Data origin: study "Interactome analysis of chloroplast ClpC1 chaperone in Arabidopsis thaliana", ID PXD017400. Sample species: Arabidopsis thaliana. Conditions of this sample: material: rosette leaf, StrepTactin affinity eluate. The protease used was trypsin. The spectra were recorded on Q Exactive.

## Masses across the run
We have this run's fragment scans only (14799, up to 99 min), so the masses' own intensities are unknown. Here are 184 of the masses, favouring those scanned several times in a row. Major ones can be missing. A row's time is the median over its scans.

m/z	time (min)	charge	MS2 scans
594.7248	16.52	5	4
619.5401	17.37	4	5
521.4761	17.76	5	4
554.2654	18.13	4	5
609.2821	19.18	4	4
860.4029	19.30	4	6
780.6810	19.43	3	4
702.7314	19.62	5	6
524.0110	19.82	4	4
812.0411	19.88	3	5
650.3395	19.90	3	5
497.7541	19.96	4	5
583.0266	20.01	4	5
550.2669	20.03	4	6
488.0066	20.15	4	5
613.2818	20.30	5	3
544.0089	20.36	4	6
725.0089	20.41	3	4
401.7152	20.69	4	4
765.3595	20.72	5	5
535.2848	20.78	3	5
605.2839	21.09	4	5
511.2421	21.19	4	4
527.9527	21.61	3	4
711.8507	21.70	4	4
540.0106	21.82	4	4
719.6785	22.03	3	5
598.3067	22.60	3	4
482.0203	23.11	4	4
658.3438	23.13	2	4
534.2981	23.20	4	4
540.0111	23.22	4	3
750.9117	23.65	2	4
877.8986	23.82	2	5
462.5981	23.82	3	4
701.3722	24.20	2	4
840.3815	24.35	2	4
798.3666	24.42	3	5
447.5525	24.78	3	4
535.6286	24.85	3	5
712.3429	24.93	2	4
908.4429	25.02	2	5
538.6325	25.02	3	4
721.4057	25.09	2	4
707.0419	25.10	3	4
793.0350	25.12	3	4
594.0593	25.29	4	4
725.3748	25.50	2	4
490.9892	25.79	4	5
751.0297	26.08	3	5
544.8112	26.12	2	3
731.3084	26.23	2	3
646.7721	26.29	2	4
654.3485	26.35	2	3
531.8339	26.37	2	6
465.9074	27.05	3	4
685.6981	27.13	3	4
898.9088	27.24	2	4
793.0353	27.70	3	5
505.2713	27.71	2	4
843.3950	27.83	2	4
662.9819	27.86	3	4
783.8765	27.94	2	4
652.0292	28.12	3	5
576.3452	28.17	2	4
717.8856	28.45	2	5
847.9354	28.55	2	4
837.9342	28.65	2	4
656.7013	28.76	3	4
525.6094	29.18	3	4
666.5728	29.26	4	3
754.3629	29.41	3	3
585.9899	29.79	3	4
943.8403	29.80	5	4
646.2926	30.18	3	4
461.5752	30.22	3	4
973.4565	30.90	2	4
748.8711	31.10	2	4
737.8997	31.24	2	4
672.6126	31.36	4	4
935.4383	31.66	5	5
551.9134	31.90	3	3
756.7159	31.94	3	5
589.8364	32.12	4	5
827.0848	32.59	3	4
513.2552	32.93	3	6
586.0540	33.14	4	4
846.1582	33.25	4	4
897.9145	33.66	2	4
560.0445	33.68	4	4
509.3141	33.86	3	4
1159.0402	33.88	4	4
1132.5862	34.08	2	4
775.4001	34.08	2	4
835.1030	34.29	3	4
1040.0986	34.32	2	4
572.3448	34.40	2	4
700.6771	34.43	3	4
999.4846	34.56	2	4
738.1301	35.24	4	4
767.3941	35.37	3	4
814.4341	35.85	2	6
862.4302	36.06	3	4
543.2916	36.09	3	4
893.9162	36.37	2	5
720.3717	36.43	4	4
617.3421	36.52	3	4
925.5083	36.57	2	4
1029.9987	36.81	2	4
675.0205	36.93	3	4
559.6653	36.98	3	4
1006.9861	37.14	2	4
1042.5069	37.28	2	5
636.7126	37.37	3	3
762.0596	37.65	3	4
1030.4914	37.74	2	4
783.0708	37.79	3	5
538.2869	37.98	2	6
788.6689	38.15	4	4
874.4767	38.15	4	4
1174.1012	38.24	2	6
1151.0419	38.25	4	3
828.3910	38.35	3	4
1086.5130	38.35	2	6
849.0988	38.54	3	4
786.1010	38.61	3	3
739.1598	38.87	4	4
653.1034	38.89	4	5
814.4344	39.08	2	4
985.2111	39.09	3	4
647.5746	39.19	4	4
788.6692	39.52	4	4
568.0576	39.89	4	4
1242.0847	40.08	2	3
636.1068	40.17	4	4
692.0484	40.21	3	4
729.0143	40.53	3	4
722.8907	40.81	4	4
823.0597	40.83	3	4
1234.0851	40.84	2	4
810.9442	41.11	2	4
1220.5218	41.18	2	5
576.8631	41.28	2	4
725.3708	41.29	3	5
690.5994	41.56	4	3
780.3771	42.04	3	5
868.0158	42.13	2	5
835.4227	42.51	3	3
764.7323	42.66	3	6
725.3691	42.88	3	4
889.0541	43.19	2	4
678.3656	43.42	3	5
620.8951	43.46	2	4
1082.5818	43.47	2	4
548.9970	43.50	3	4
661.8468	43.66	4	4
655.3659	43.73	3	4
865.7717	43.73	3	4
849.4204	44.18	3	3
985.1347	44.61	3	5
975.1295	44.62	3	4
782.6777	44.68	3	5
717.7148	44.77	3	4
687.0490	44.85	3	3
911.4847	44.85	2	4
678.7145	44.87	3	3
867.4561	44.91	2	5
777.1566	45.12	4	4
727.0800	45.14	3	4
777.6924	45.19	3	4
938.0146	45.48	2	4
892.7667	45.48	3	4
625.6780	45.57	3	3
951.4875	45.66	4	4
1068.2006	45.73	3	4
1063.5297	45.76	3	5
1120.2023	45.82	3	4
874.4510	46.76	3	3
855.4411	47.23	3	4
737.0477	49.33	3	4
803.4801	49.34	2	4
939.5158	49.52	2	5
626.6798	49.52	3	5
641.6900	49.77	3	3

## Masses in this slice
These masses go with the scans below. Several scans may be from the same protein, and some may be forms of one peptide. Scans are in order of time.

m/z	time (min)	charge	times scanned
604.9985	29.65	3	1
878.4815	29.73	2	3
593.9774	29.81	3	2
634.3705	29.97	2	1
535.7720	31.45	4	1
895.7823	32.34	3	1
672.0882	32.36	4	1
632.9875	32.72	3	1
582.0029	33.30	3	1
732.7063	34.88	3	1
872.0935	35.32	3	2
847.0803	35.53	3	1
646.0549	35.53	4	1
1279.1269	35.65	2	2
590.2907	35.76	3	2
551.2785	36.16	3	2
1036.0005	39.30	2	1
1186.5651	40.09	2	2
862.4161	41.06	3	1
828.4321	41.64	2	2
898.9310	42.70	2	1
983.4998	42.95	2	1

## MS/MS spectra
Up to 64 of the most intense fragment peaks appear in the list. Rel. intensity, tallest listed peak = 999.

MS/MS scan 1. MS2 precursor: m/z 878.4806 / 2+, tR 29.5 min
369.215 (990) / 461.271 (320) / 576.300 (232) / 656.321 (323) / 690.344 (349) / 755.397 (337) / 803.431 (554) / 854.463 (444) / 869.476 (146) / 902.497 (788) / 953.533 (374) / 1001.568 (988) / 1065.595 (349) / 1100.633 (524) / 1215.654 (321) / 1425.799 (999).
Identified fragments: [(461.271, "y5"), (576.300, "y6"), (656.321, "b6"), (690.344, "y7"), (755.397, "b7"), (803.431, "y8"), (854.463, "b8"), (869.476, "precursor-H2O 2+"), (902.497, "y9"), (953.533, "b9"), (1001.568, "y10"), (1100.633, "y11"), (1215.654, "y12"), (1425.799, "y14")]
Best match: KDSPLDVVVINDTGGVK
Match probability: 99%
Alternatives: none in contention
Protein: Glyceraldehyde-3-phosphate dehydrogenase GAPA2, chloroplastic (GAPA2, Q9LPW0)

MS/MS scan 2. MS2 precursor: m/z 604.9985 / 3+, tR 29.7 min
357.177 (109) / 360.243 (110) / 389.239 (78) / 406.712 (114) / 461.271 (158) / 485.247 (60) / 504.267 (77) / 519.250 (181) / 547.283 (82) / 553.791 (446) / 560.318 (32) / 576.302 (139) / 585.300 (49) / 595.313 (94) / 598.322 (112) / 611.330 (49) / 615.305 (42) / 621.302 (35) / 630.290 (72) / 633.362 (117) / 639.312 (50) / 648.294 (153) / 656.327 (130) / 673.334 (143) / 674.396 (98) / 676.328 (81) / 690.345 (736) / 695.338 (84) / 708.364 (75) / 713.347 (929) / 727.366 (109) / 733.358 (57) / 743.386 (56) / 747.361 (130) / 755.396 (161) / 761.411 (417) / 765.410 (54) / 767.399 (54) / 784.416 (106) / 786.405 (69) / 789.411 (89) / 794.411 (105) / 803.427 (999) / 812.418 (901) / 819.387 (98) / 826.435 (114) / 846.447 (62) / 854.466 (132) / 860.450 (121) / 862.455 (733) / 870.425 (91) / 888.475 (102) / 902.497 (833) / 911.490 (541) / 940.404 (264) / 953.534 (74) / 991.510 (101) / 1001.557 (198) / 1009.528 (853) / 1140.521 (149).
Identified fragments: [(357.177, "b6 2+"), (406.712, "b7 2+"), (461.271, "y5"), (576.302, "y6"), (598.322, "b5"), (690.345, "y7"), (695.338, "b6-H2O"), (713.347, "b6"), (786.405, "y8-NH3"), (794.411, "b7-H2O"), (803.427, "y8"), (812.418, "b7"), (902.497, "y9"), (911.490, "b8"), (1001.557, "y10")]
Best match: [Carbamidomethyl]-KDSPLDVVVINDTGGVK
Match probability: 40%
Alternatives: K[Carbamidomethyl]DSPLDVVVINDTGGVK (confidence 25%); KD[Carbamidomethyl]SPLDVVVINDTGGVK (confidence 5%); something else (confidence 30%)
Localization is not certain.
Protein: Glyceraldehyde-3-phosphate dehydrogenase GAPA2, chloroplastic (GAPA2, Q9LPW0), if the peptide is right

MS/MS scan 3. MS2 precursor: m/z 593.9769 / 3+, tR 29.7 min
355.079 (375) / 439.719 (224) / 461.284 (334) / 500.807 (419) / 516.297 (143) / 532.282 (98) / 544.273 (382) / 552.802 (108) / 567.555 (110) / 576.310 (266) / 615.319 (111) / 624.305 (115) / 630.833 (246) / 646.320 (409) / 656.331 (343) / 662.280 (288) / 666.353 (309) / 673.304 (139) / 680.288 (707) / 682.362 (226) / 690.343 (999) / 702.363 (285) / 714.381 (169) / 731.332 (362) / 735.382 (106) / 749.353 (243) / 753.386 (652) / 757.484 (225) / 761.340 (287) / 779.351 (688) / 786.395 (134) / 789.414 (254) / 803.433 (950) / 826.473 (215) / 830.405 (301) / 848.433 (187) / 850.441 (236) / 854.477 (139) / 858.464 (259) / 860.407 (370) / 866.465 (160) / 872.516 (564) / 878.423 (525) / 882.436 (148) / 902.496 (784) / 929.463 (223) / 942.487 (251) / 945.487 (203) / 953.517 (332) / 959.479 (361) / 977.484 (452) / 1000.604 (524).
Identified fragments: [(439.719, "b8 2+"), (576.310, "y6"), (662.280, "b6-H2O"), (673.304, "y7-NH3"), (680.288, "b6"), (690.343, "y7"), (761.340, "b7-H2O"), (779.351, "b7"), (786.395, "y8-NH3"), (803.433, "y8"), (860.407, "b8-H2O"), (878.423, "b8"), (902.496, "y9"), (959.479, "b9-H2O"), (977.484, "b9")]
Best match: KDSPLDVVVINDTGGVK, carrying an aluminium ion in place of three protons (+23.958 Da) at an undetermined site
Match probability: 40%
Alternatives: something else (confidence 60%)
Protein: Glyceraldehyde-3-phosphate dehydrogenase GAPA2, chloroplastic (GAPA2, Q9LPW0), if the peptide is right

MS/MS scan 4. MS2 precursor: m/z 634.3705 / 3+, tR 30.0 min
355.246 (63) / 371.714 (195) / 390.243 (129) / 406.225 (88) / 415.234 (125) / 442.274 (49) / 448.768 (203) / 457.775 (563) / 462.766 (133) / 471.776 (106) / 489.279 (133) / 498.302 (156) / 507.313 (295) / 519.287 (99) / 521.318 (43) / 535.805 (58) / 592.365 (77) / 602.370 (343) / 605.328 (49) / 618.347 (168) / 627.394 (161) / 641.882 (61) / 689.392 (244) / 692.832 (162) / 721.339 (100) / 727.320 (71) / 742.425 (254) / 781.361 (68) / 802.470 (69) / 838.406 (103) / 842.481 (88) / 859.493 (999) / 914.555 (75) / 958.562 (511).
Identified fragments: [(355.246, "b3"), (371.714, "b7 2+"), (390.243, "y4"), (406.225, "b8-H2O 2+"), (415.234, "b8 2+"), (442.274, "b4"), (462.766, "b9-H2O 2+"), (471.776, "b9 2+"), (519.287, "y5"), (521.318, "b10 2+"), (618.347, "y6"), (627.394, "b6"), (641.882, "b13 2+"), (689.392, "y7"), (742.425, "b7"), (802.470, "y8"), (842.481, "y9-NH3"), (859.493, "y9"), (958.562, "y10")]
Best match: RVVSGKDSLVGLAVEAATK isolated at M+1
Match probability: 99%
Alternatives: none in contention
Protein: Beta-ketoacyl-[acyl-carrier-protein] synthase III, chloroplastic (At1g62640, P49243)

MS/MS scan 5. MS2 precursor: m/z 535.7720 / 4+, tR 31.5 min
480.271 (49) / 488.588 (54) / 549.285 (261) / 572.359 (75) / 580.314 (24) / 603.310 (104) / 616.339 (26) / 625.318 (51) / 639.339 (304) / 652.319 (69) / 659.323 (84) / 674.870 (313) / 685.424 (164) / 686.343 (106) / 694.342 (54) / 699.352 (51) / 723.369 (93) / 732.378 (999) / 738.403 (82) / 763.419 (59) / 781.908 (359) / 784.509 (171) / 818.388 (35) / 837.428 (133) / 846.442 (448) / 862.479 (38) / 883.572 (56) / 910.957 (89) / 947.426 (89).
Identified fragments: [(488.588, "y13 3+"), (639.339, "y11 2+"), (674.870, "y12 2+"), (723.369, "y13-H2O 2+"), (732.378, "y13 2+"), (781.908, "y14 2+"), (837.428, "y15-H2O 2+"), (846.442, "y15 2+"), (910.957, "y16 2+")]
Best match: TFAEEVN[Deamidated]AAFRDAAEKELK
Match probability: 90%
Alternatives: none in contention
Protein: Glyceraldehyde-3-phosphate dehydrogenase GAPA2, chloroplastic (GAPA2, Q9LPW0)

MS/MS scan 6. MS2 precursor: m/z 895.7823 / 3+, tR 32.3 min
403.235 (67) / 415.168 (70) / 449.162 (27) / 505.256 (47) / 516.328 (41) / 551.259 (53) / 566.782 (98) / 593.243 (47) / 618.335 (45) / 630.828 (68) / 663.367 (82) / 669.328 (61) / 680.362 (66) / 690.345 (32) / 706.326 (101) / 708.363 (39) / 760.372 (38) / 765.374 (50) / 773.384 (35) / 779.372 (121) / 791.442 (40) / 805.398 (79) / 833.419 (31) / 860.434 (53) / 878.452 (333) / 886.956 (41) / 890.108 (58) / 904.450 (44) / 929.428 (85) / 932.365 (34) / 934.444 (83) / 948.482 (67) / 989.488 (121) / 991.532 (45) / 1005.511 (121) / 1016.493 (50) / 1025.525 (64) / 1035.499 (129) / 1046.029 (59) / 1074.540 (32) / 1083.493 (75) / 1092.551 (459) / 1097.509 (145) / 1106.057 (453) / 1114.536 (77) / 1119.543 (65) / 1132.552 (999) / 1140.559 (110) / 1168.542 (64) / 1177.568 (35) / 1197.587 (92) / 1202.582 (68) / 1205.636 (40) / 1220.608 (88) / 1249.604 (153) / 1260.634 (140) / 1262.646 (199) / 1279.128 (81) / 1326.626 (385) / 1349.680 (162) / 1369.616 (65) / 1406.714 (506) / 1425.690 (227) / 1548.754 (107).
Identified fragments: [(505.256, "y5"), (566.782, "y12 2+"), (618.335, "y6"), (630.828, "y13 2+"), (680.362, "y14 2+"), (690.345, "b6-H2O"), (708.363, "b6"), (765.374, "b7"), (773.384, "y16 2+"), (860.434, "b8-H2O"), (878.452, "b8"), (890.108, "precursor-NH3 3+"), (904.450, "y18 2+"), (948.482, "y10"), (989.488, "y20 2+"), (1025.525, "b9"), (1035.499, "y11"), (1046.029, "y21 2+"), (1114.536, "y12-H2O"), (1132.552, "y12"), (1140.559, "b10"), (1197.587, "y24 2+"), (1260.634, "y13"), (1279.128, "y25 2+"), (1326.626, "b12"), (1425.690, "b13")]
Best match: KYDSTLGIFDADVKPSGDSALSVDGK
Match probability: 99%
Alternatives: none in contention
Protein: Glyceraldehyde-3-phosphate dehydrogenase GAPA2, chloroplastic (GAPA2, Q9LPW0)

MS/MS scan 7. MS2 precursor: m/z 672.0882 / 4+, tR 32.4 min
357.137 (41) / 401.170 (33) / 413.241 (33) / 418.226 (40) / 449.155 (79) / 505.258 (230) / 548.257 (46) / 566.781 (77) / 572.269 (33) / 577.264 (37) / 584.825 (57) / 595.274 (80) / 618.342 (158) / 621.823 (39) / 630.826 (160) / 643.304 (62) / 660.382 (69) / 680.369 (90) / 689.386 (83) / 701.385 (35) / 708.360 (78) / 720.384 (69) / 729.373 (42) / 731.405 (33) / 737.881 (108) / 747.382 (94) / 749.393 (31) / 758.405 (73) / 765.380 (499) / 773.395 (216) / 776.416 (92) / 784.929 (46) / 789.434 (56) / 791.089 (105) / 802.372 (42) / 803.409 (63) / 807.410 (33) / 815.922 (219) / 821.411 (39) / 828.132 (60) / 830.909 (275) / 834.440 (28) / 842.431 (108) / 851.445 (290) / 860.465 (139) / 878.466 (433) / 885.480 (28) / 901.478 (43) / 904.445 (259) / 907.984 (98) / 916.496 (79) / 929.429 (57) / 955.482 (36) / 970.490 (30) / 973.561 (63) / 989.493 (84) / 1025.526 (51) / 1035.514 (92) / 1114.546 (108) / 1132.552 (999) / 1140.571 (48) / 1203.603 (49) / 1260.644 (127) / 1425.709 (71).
The same neutral mass as scan 6, in a different charge state and at about the same time. Recurring here: scan 6's y12, y12 2+, y13, y13 2+, y14 2+, y16 2+, y18 2+ and y20 2+.
Identified fragments: [(401.170, "internal DADV"), (418.226, "y4"), (505.258, "y5"), (566.781, "y12 2+"), (577.264, "b5-H2O"), (595.274, "b5"), (618.342, "y6"), (621.823, "y13-H2O 2+"), (630.826, "y13 2+"), (680.369, "y14 2+"), (689.386, "y7"), (708.360, "b6"), (729.373, "y15-NH3 2+"), (737.881, "y15 2+"), (758.405, "y8-H2O"), (765.380, "b7"), (773.395, "y16 2+"), (776.416, "y8"), (830.909, "y17 2+"), (860.465, "b8-H2O"), (878.466, "b8"), (904.445, "y18 2+"), (989.493, "y20 2+"), (1025.526, "b9"), (1035.514, "y11"), (1114.546, "y12-H2O"), (1132.552, "y12"), (1140.571, "b10"), (1260.644, "y13"), (1425.709, "b13")]
Best match: KYDSTLGIFDADVKPSGDSALSVDGK
Match probability: 99%
Alternatives: none in contention
Protein: Glyceraldehyde-3-phosphate dehydrogenase GAPA2, chloroplastic (GAPA2, Q9LPW0)

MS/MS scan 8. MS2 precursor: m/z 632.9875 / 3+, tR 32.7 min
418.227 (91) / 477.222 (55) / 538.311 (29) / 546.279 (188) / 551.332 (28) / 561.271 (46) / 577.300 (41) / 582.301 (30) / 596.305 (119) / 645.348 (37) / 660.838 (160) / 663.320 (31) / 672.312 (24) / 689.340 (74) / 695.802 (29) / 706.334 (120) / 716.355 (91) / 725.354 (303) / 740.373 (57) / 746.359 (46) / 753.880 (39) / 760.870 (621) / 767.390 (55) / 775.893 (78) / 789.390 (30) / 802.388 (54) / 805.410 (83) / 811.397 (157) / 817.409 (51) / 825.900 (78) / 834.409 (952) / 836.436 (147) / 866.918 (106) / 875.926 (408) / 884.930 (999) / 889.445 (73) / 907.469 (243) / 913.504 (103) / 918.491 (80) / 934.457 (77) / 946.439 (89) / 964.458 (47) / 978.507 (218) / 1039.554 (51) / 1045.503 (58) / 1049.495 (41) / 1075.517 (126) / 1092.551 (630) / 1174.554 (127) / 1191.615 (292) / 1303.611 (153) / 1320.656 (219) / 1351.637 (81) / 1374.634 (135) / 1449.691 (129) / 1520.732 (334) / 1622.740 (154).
Identified fragments: [(418.227, "y4"), (577.300, "b5"), (596.305, "y11 2+"), (660.838, "y12 2+"), (706.334, "b6"), (716.355, "y13-H2O 2+"), (725.354, "y13 2+"), (740.373, "b13 2+"), (760.870, "y14 2+"), (775.893, "b14 2+"), (802.388, "b15-H2O 2+"), (805.410, "b7"), (811.397, "b15 2+"), (825.900, "y15-NH3 2+"), (834.409, "y15 2+"), (836.436, "y7"), (866.918, "b16-H2O 2+"), (875.926, "b16 2+"), (884.930, "y16 2+"), (889.445, "y8-H2O"), (907.469, "y8"), (978.507, "y9"), (1075.517, "y10-NH3"), (1092.551, "y10"), (1191.615, "y11"), (1303.611, "y12-NH3"), (1320.656, "y12"), (1449.691, "y13"), (1520.732, "y14")]
Best match: KTFAEEVNAAFRDAAEK
Match probability: 99%
Alternatives: none in contention
Protein: Glyceraldehyde-3-phosphate dehydrogenase GAPA2, chloroplastic (GAPA2, Q9LPW0)

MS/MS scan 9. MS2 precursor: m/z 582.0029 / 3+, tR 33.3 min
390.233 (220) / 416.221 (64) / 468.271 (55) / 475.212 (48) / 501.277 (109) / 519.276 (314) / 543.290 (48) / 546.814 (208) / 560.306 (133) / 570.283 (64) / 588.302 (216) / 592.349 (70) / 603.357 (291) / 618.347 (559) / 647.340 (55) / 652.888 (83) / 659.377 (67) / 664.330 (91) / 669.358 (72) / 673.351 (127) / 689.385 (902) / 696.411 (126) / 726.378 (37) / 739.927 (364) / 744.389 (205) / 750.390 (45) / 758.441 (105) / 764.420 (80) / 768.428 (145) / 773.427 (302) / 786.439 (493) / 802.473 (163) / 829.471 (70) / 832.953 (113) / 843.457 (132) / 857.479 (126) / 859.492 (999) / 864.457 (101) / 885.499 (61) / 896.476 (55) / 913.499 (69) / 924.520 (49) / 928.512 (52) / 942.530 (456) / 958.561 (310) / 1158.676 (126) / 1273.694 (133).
Identified fragments: [(390.233, "y4"), (519.276, "y5"), (618.347, "y6"), (669.358, "b14-NH3 2+"), (673.351, "b7"), (689.385, "y7"), (739.927, "b16-H2O 2+"), (758.441, "a8"), (764.420, "y16-H2O 2+"), (768.428, "b8-H2O"), (773.427, "y16 2+"), (786.439, "b8"), (802.473, "y8"), (859.492, "y9"), (885.499, "b9"), (924.520, "b10-H2O"), (942.530, "b10"), (958.561, "y10"), (1158.676, "y12"), (1273.694, "y13")]
Best match: VVSGKDSLVGLAVEAATK
Match probability: 99%
Alternatives: none in contention
Protein: Beta-ketoacyl-[acyl-carrier-protein] synthase III, chloroplastic (At1g62640, P49243)

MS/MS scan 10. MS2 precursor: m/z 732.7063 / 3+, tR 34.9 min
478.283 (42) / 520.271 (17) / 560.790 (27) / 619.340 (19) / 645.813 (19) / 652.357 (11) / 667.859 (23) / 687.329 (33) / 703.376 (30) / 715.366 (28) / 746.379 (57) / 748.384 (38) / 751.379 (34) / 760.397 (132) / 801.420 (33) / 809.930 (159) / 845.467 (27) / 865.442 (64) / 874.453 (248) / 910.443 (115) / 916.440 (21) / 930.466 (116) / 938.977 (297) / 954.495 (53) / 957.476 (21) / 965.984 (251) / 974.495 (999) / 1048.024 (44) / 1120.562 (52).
Identified fragments: [(667.859, "y11 2+"), (703.376, "y12 2+"), (760.397, "y13 2+"), (801.420, "y14-NH3 2+"), (809.930, "y14 2+"), (845.467, "y7"), (865.442, "y15-H2O 2+"), (874.453, "y15 2+"), (930.466, "y16-NH3 2+"), (938.977, "y16 2+"), (965.984, "y17-NH3 2+"), (974.495, "y17 2+"), (1048.024, "y18 2+")]
Best match: TFAEEVNAAFRDAAEK[Carbamidomethyl]ELK
Match probability: 40%
Alternatives: TFAEEVNAAFRDAAE[Carbamidomethyl]KELK (confidence 15%); TFAEEVNAAFRDAAEKE[Carbamidomethyl]LK (confidence 15%); something else (confidence 30%)
Localization is not certain.
Protein: Glyceraldehyde-3-phosphate dehydrogenase GAPA2, chloroplastic (GAPA2, Q9LPW0), if the peptide is right

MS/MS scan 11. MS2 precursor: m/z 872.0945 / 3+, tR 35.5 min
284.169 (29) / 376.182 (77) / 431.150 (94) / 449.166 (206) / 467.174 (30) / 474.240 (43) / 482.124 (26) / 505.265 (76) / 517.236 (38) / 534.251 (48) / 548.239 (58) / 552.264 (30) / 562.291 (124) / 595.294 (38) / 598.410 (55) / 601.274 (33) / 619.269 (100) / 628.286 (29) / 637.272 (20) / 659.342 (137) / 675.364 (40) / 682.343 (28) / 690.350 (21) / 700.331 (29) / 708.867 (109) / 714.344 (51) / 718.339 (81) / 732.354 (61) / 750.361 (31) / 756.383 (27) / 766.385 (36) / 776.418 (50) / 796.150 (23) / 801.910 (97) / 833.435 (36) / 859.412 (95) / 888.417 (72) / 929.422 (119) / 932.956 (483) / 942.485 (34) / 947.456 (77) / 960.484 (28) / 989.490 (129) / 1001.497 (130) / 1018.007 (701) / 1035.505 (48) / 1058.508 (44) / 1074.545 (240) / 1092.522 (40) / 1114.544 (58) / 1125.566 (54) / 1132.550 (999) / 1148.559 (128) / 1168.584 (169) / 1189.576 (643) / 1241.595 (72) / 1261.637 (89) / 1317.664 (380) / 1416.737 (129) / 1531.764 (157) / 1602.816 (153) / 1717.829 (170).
Identified fragments: [(376.182, "y3"), (449.166, "b4-H2O"), (467.174, "b4"), (562.291, "y5"), (595.294, "y12 2+"), (619.269, "b6-H2O"), (637.272, "b6"), (659.342, "y13 2+"), (675.364, "y6"), (708.867, "y14 2+"), (732.354, "b7-H2O"), (750.361, "b7"), (766.385, "y15 2+"), (801.910, "y16 2+"), (833.435, "y8"), (859.412, "y17 2+"), (932.956, "y18 2+"), (989.490, "y19 2+"), (1018.007, "y20 2+"), (1074.545, "y21 2+"), (1092.522, "y11"), (1168.584, "y23 2+"), (1189.576, "y12"), (1317.664, "y13"), (1416.737, "y14"), (1531.764, "y15"), (1602.816, "y16"), (1717.829, "y17")]
Best match: YDSTLGIFDADVKPSGDSALSVD[Carbamidomethyl]GK
Match probability: 40%
Alternatives: YDSTLGIFDADVK[Carbamidomethyl]PSGDSALSVDGK (confidence 15%); YDSTLGIFDADVKPSGDSALSVDGK[Carbamidomethyl] (confidence 15%); something else (confidence 30%)
Localization is not certain.
Protein: Glyceraldehyde-3-phosphate dehydrogenase GAPA2, chloroplastic (GAPA2, Q9LPW0), if the peptide is right

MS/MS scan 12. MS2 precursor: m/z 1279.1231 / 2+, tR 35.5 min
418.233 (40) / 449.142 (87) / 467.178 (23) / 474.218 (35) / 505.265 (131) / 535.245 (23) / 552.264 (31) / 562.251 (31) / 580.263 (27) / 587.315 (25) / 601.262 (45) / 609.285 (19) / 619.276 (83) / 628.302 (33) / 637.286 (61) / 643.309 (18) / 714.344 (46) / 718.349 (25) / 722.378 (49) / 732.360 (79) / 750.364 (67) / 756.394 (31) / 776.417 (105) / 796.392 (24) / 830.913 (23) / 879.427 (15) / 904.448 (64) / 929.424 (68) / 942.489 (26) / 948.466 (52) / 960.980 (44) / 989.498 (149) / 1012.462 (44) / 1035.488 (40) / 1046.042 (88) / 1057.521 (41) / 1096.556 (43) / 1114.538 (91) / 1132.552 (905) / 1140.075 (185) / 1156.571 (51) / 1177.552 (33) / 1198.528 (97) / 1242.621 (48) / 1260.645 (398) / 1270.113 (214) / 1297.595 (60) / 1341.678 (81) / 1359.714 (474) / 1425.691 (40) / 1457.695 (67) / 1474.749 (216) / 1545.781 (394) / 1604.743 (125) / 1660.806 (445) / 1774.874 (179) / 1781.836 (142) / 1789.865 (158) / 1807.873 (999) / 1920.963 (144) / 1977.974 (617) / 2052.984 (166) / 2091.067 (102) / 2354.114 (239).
Relative to scan 7, this peptide measures about 128.09 Da lighter. Shared peaks include that scan's y4, y5, y8, y12, y13, y17 2+, y18 2+ and y20 2+. Shifted by that mass: scan 7's b5 to 467.178 (b4 here), b6 to 580.263 (b5 here), b7 to 637.286 (b6 here), b8 to 750.364 (b7 here), b10 to 1012.462 (b9 here).
Identified fragments: [(418.233, "y4"), (467.178, "b4"), (505.265, "y5"), (552.264, "a5"), (562.251, "b5-H2O"), (580.263, "b5"), (609.285, "a6"), (619.276, "b6-H2O"), (637.286, "b6"), (722.378, "a7"), (732.360, "b7-H2O"), (750.364, "b7"), (776.417, "y8"), (796.392, "b15-H2O 2+"), (830.913, "y17 2+"), (879.427, "b8-H2O"), (904.448, "y18 2+"), (948.466, "y10"), (960.980, "y19 2+"), (989.498, "y20 2+"), (1012.462, "b9"), (1035.488, "y11"), (1046.042, "y21 2+"), (1096.556, "y22 2+"), (1114.538, "y12-H2O"), (1132.552, "y12"), (1140.075, "y23 2+"), (1177.552, "b23 2+"), (1198.528, "b11"), (1242.621, "y13-H2O"), (1260.645, "y13"), (1270.113, "precursor-H2O 2+"), (1297.595, "b12"), (1359.714, "y14"), (1425.691, "b13"), (1474.749, "y15"), (1545.781, "y16"), (1660.806, "y17"), (1781.836, "b17"), (1789.865, "y18-H2O"), (1807.873, "y18"), (1920.963, "y19"), (1977.974, "y20"), (2052.984, "b20"), (2091.067, "y21"), (2354.114, "b23")]
Best match: YDSTLGIFDADVKPSGDSALSVDGK
Match probability: 99%
Alternatives: none in contention
Protein: Glyceraldehyde-3-phosphate dehydrogenase GAPA2, chloroplastic (GAPA2, Q9LPW0)

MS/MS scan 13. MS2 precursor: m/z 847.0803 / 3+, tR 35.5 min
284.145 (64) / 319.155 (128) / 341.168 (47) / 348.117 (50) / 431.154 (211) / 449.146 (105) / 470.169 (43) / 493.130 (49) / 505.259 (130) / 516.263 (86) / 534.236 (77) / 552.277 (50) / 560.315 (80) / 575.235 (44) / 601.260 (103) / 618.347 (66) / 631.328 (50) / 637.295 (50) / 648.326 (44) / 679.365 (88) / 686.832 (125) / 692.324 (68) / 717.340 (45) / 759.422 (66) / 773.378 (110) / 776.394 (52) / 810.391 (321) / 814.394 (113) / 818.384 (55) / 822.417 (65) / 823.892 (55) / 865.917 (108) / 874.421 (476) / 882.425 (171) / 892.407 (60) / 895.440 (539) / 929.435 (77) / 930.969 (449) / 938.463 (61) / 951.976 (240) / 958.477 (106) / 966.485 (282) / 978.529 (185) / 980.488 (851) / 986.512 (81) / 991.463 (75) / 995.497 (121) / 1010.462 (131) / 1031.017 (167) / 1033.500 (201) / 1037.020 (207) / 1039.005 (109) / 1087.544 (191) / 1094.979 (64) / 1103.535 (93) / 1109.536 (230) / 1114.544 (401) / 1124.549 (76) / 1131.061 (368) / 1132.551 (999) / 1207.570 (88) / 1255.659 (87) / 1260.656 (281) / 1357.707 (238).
Relative to scan 12, this peptide measures about 18.01 Da lighter. The peaks in common include scan 12's b6, y5, y12 and y13. Shifted by that mass, divided by the ion's charge: scan 12's y18 2+ to 895.440, y19 2+ to 951.976, y20 2+ to 980.488, y21 2+ to 1037.020, y22 2+ to 1087.544.
Identified fragments: [(319.155, "y3"), (348.117, "b3-H2O"), (431.154, "internal FD[Dehydrated]AD"), (505.259, "y5"), (618.347, "y6"), (637.295, "b6"), (773.378, "y16 2+"), (874.421, "y9-NH3"), (882.425, "b17 2+"), (895.440, "y18 2+"), (951.976, "y19 2+"), (980.488, "y20 2+"), (1037.020, "y21 2+"), (1087.544, "y22 2+"), (1114.544, "y12-H2O"), (1131.061, "y23 2+"), (1132.551, "y12"), (1260.656, "y13")]
Best match: YDSTLGIFD[Dehydrated]ADVKPSGDSALSVDGK
Match probability: 60%
Alternatives: YDSTLGIFDAD[Dehydrated]VKPSGDSALSVDGK (confidence 25%); something else (confidence 15%)
Localization is not certain.
Protein: Glyceraldehyde-3-phosphate dehydrogenase GAPA2, chloroplastic (GAPA2, Q9LPW0)

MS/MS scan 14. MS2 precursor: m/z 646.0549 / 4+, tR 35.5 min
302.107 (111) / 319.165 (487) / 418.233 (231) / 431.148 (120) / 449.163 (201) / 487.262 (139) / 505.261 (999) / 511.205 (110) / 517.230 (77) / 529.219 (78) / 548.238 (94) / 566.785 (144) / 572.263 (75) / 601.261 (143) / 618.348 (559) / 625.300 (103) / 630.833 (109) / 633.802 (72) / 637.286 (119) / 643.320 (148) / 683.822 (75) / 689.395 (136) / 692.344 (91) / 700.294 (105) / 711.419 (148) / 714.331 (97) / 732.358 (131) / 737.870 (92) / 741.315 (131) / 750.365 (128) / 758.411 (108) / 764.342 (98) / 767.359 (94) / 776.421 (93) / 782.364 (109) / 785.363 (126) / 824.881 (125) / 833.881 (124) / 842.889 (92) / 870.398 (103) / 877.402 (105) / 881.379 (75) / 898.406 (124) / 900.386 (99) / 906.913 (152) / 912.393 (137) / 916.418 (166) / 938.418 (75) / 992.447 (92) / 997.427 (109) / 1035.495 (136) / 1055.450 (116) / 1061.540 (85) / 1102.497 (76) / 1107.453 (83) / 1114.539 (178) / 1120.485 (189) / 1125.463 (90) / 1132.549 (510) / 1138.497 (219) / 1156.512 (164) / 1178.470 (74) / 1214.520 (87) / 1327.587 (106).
Compared with scan 12, this peptide measures about 23.96 Da heavier. The peaks in common include that scan's b6, b7, y4, y5, y8, y11 and y12. Moved by the same mass, divided by the ion's charge: that scan's y17 2+ to 842.889, y18 2+ to 916.418.
Identified fragments: [(319.165, "y3"), (418.233, "y4"), (449.163, "b4-H2O"), (505.261, "y5"), (566.785, "y12 2+"), (618.348, "y6"), (630.833, "y13 2+"), (637.286, "b6"), (689.395, "y7"), (732.358, "b7-H2O"), (737.870, "y15 2+"), (750.365, "b7"), (758.411, "y8-H2O"), (776.421, "y8"), (833.881, "y17-H2O 2+"), (842.889, "y17 2+"), (916.418, "y18 2+"), (992.447, "y20-H2O 2+"), (1035.495, "y11"), (1107.453, "b10"), (1114.539, "y12-H2O"), (1132.549, "y12")]
Best match: YDSTLGIFDADVKPSGDSALSVDGK plus an aluminium ion in place of three protons (+23.958 Da), site not determined
Match probability: 90%
Alternatives: none in contention
Protein: Glyceraldehyde-3-phosphate dehydrogenase GAPA2, chloroplastic (GAPA2, Q9LPW0)

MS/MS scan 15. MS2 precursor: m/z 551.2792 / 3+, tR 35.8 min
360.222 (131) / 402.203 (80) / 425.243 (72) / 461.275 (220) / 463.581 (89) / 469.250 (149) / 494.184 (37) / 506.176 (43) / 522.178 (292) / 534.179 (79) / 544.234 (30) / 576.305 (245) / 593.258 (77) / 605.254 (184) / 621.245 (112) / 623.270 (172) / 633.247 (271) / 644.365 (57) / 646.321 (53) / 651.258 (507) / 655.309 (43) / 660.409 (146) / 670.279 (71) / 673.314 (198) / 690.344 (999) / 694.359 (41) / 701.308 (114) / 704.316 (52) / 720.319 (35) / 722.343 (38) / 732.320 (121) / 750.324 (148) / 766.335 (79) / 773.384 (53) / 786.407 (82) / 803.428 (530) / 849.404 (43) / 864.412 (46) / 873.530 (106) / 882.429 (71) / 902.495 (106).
Identified fragments: [(360.222, "y4"), (425.243, "internal PLDV"), (461.275, "y5"), (534.179, "b5-H2O"), (576.305, "y6"), (633.247, "b6-H2O"), (651.258, "b6"), (673.314, "y7-NH3"), (690.344, "y7"), (732.320, "b7-H2O"), (750.324, "b7"), (786.407, "y8-NH3"), (803.428, "y8"), (849.404, "b8"), (902.495, "y9")]
Best match: DSPLDVVVINDTGGVK with an aluminium ion in place of three protons (+23.958 Da); the site is not settled
Match probability: 40%
Alternatives: something else (confidence 60%)
Protein: Glyceraldehyde-3-phosphate dehydrogenase GAPA2, chloroplastic (GAPA2, Q9LPW0), if the peptide is right

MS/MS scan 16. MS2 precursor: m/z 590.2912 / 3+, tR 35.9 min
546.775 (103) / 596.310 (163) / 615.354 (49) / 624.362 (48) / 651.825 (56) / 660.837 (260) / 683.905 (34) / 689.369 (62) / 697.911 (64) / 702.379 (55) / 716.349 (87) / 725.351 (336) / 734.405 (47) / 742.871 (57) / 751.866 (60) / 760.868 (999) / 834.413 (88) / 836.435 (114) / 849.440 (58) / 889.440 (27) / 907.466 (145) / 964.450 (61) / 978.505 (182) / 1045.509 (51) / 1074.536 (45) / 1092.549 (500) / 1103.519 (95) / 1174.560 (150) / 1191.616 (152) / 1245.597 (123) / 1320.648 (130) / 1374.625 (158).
Relative to scan 8, this peptide measures about 128.09 Da lighter. Shared peaks include scan 8's y10, y11, y11 2+, y12, y12 2+, y13 2+, y14 2+ and y15 2+.
Identified fragments: [(546.775, "y10 2+"), (596.310, "y11 2+"), (651.825, "y12-H2O 2+"), (660.837, "y12 2+"), (689.369, "y6"), (716.349, "y13-H2O 2+"), (725.351, "y13 2+"), (751.866, "y14-H2O 2+"), (760.868, "y14 2+"), (834.413, "y15 2+"), (836.435, "y7"), (889.440, "y8-H2O"), (907.466, "y8"), (978.505, "y9"), (1074.536, "y10-H2O"), (1092.549, "y10"), (1191.616, "y11"), (1320.648, "y12")]
Best match: TFAEEVNAAFRDAAEK
Match probability: 99%
Alternatives: none in contention
Protein: Glyceraldehyde-3-phosphate dehydrogenase GAPA2, chloroplastic (GAPA2, Q9LPW0)

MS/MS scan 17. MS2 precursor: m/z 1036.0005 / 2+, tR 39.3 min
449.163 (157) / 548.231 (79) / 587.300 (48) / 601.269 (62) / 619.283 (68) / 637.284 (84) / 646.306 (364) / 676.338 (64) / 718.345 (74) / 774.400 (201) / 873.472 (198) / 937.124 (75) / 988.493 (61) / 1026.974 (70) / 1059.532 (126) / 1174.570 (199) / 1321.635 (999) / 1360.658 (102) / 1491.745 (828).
Relative to scan 12, this peptide measures about 486.25 Da lighter. Recurring here: scan 12's b6. Shifted by that mass: scan 12's y12 to 646.306 (y7 here), y13 to 774.400 (y8 here), y14 to 873.472 (y9 here), y15 to 988.493 (y10 here), y16 to 1059.532 (y11 here).
Identified fragments: [(449.163, "b4-H2O"), (619.283, "b6-H2O"), (637.284, "b6"), (646.306, "y7"), (774.400, "y8"), (873.472, "y9"), (988.493, "y10"), (1059.532, "y11"), (1174.570, "y12"), (1321.635, "y13"), (1491.745, "y15")]
Best match: YDSTLGIFDADVKPSGDSAL
Match probability: 90%
Alternatives: none in contention
Protein: Glyceraldehyde-3-phosphate dehydrogenase GAPA2, chloroplastic (GAPA2, Q9LPW0)

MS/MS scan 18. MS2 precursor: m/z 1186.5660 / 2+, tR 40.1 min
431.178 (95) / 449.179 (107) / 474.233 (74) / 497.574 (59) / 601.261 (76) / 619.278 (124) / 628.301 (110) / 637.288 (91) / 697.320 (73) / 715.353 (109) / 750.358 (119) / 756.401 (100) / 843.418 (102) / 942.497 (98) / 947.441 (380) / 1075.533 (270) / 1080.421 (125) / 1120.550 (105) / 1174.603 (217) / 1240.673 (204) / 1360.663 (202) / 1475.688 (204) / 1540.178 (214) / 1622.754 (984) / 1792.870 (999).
Compared with scan 12, the neutral mass is about 185.11 Da lighter. The peaks in common include scan 12's b6 and b7. Shifted by that mass: scan 12's y12 to 947.441 (y10 here), y13 to 1075.533 (y11 here), y14 to 1174.603 (y12 here), y16 to 1360.663 (y14 here), y17 to 1475.688 (y15 here).
Identified fragments: [(619.278, "b6-H2O"), (637.288, "b6"), (750.358, "b7"), (947.441, "y10"), (1075.533, "y11"), (1174.603, "y12"), (1360.663, "y14"), (1475.688, "y15"), (1622.754, "y16"), (1792.870, "y18")]
Best match: YDSTLGIFDADVKPSGDSALSVD
Match probability: 90%
Alternatives: none in contention
Protein: Glyceraldehyde-3-phosphate dehydrogenase GAPA2, chloroplastic (GAPA2, Q9LPW0)

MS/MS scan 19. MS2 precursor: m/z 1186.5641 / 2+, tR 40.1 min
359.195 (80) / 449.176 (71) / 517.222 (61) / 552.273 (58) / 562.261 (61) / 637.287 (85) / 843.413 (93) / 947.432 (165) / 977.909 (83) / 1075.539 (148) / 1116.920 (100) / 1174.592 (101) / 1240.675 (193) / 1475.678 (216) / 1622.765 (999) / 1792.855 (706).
Same precursor as scan 18 and at about the same time. The peaks in common include that scan's b6, y10, y11, y12, y15, y16 and y18.
Identified fragments: [(359.195, "internal STLG"), (562.261, "b5-H2O"), (637.287, "b6"), (947.432, "y10"), (1075.539, "y11"), (1174.592, "y12"), (1475.678, "y15"), (1622.765, "y16"), (1792.855, "y18")]
Best match: YDSTLGIFDADVKPSGDSALSVD
Match probability: 90%
Alternatives: none in contention
Protein: Glyceraldehyde-3-phosphate dehydrogenase GAPA2, chloroplastic (GAPA2, Q9LPW0)

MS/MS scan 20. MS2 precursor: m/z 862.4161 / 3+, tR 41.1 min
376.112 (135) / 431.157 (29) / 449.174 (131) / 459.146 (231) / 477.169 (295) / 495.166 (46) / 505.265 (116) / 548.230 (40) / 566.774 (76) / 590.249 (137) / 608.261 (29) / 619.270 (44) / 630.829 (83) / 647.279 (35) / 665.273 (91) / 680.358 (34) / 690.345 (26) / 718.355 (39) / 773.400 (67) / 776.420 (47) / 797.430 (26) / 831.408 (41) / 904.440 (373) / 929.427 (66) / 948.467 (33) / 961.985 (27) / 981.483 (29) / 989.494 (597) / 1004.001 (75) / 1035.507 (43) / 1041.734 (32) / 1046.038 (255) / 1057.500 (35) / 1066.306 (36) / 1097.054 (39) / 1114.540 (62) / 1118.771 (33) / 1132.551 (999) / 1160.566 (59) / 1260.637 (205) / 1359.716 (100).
Relative to scan 12, the neutral mass is about 27.99 Da heavier. The peaks in common include that scan's y10, y11, y12, y13, y14, y18 2+, y20 2+ and y21 2+. Moved by the same mass: that scan's b4 to 495.166, b5 to 608.261, b6 to 665.273.
Identified fragments: [(376.112, "b3-H2O"), (477.169, "b4-H2O"), (495.166, "b4"), (505.265, "y5"), (566.774, "y12 2+"), (590.249, "b5-H2O"), (608.261, "b5"), (630.829, "y13 2+"), (647.279, "b6-H2O"), (665.273, "b6"), (680.358, "y14 2+"), (718.355, "b13-H2O 2+"), (773.400, "y16 2+"), (776.420, "y8"), (904.440, "y18 2+"), (948.467, "y10"), (989.494, "y20 2+"), (1035.507, "y11"), (1046.038, "y21 2+"), (1114.540, "y12-H2O"), (1132.551, "y12"), (1260.637, "y13"), (1359.716, "y14")]
Best match: [Formyl]-YDSTLGIFDADVKPSGDSALSVDGK
Match probability: 65%
Alternatives: YDS[Formyl]TLGIFDADVKPSGDSALSVDGK (confidence 15%); something else (confidence 20%)
Localization is not certain.
Protein: Glyceraldehyde-3-phosphate dehydrogenase GAPA2, chloroplastic (GAPA2, Q9LPW0)

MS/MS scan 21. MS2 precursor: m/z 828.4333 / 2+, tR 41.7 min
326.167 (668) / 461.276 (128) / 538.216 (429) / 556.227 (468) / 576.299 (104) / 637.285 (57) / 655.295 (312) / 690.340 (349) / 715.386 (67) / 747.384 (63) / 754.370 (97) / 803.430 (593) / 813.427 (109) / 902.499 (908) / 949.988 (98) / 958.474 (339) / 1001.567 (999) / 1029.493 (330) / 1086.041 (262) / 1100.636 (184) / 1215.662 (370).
Compared with scan 1, the neutral mass is about 100.09 Da lighter. Recurring here: scan 1's y5, y6, y7, y8, y9, y10, y11 and y12. Shifted by that mass: that scan's b6 to 556.227 (b5 here), b7 to 655.295 (b6 here), b8 to 754.370 (b7 here).
Identified fragments: [(461.276, "y5"), (538.216, "b5-H2O"), (556.227, "b5"), (576.299, "y6"), (637.285, "b6-H2O"), (655.295, "b6"), (690.340, "y7"), (754.370, "b7"), (803.430, "y8"), (902.499, "y9"), (1001.567, "y10"), (1100.636, "y11"), (1215.662, "y12")]
Best match: DS[Formyl]PLDVVVINDTGGVK
Match probability: 55%
Alternatives: [Formyl]-DSPLDVVVINDTGGVK (confidence 25%); something else (confidence 20%)
Localization is not certain.
Protein: Glyceraldehyde-3-phosphate dehydrogenase GAPA2, chloroplastic (GAPA2, Q9LPW0), if the peptide is right

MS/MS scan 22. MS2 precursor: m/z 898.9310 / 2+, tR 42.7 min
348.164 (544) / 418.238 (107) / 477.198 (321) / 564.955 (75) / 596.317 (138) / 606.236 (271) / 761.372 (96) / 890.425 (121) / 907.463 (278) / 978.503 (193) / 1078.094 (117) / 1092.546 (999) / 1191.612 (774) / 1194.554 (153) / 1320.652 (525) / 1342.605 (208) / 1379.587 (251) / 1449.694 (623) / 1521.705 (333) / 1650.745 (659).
Compared with scan 16, the neutral mass is about 28.00 Da heavier. Recurring here: scan 16's y8, y9, y10, y11, y11 2+ and y12.
Identified fragments: [(477.198, "b4"), (596.317, "y11 2+"), (606.236, "b5"), (890.425, "precursor-NH3 2+"), (907.463, "y8"), (978.503, "y9"), (1092.546, "y10"), (1191.612, "y11"), (1320.652, "y12"), (1449.694, "y13"), (1521.705, "b14"), (1650.745, "b15")]
Best match: [Formyl]-TFAEEVNAAFRDAAEK
Match probability: 65%
Alternatives: T[Formyl]FAEEVNAAFRDAAEK (confidence 20%); something else (confidence 15%)
Localization is not certain.
Protein: Glyceraldehyde-3-phosphate dehydrogenase GAPA2, chloroplastic (GAPA2, Q9LPW0)

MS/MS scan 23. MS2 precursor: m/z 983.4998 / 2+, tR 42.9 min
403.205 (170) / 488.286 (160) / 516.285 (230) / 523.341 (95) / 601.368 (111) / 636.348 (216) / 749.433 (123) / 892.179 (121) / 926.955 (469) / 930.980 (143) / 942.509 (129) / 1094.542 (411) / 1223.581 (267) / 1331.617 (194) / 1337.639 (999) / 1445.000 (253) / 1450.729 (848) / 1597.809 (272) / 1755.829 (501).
Identified fragments: [(488.286, "a5"), (516.285, "b5"), (636.348, "y6"), (749.433, "y7"), (926.955, "y17 2+"), (1094.542, "y10"), (1223.581, "y11"), (1337.639, "y12"), (1450.729, "y13"), (1597.809, "y14"), (1755.829, "y16")]
Best match: LPTGFINESEEIFSGAVR
Match probability: 99%
Alternatives: none in contention
Protein: Nudix hydrolase 8 (NUDT8, Q8L7W2)

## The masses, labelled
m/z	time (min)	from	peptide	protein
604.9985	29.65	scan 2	[Carbamidomethyl]-KDSPLDVVVINDTGGVK (only a guess)	GAPA2, if the peptide is right
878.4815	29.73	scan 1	KDSPLDVVVINDTGGVK	GAPA2
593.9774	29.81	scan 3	KDSPLDVVVINDTGGVK and an aluminium ion in place of three protons (+23.958 Da), position not fixed by the fragments (only a guess)	GAPA2, if the peptide is right
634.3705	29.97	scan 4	RVVSGKDSLVGLAVEAATK isolated at M+1	At1g62640
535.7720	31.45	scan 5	TFAEEVN[Deamidated]AAFRDAAEKELK	GAPA2
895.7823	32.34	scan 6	KYDSTLGIFDADVKPSGDSALSVDGK	GAPA2
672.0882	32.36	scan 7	KYDSTLGIFDADVKPSGDSALSVDGK	GAPA2
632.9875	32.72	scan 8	KTFAEEVNAAFRDAAEK	GAPA2
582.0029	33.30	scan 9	VVSGKDSLVGLAVEAATK	At1g62640
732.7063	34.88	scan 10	TFAEEVNAAFRDAAEK[Carbamidomethyl]ELK (only a guess)	GAPA2, if the peptide is right
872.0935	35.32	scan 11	YDSTLGIFDADVKPSGDSALSVD[Carbamidomethyl]GK (only a guess)	GAPA2, if the peptide is right
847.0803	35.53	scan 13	YDSTLGIFD[Dehydrated]ADVKPSGDSALSVDGK (site uncertain)	GAPA2
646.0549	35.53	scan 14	YDSTLGIFDADVKPSGDSALSVDGK with an aluminium ion in place of three protons (+23.958 Da); the site is not settled	GAPA2
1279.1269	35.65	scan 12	YDSTLGIFDADVKPSGDSALSVDGK	GAPA2
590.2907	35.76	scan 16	TFAEEVNAAFRDAAEK	GAPA2
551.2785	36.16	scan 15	DSPLDVVVINDTGGVK with an aluminium ion in place of three protons (+23.958 Da); the site is not settled (only a guess)	GAPA2, if the peptide is right
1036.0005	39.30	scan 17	YDSTLGIFDADVKPSGDSAL	GAPA2
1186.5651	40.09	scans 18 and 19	YDSTLGIFDADVKPSGDSALSVD	GAPA2
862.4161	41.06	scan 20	[Formyl]-YDSTLGIFDADVKPSGDSALSVDGK (site uncertain)	GAPA2
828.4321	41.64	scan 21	DS[Formyl]PLDVVVINDTGGVK (uncertain)	GAPA2, if the peptide is right
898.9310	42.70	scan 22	[Formyl]-TFAEEVNAAFRDAAEK (site uncertain)	GAPA2
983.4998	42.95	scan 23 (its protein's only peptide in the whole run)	LPTGFINESEEIFSGAVR	NUDT8 (rests on one peptide)

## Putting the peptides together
- Scans 1, 5, 6, 7, 8, 12, 13, 14, 16, 17, 18, 19, 20 and 22: 8 peptides of Glyceraldehyde-3-phosphate dehydrogenase GAPA2, chloroplastic (GAPA2, Q9LPW0). These scans cover residues 87-103, 110-135 and 315-334 of its 399 residues. Scans 2, 3, 10, 11, 15 and 21 may belong here too.
- Scans 4 and 9: 2 peptides of Beta-ketoacyl-[acyl-carrier-protein] synthase III, chloroplastic (At1g62640, P49243). These scans cover residues 110-128 of its 404 residues.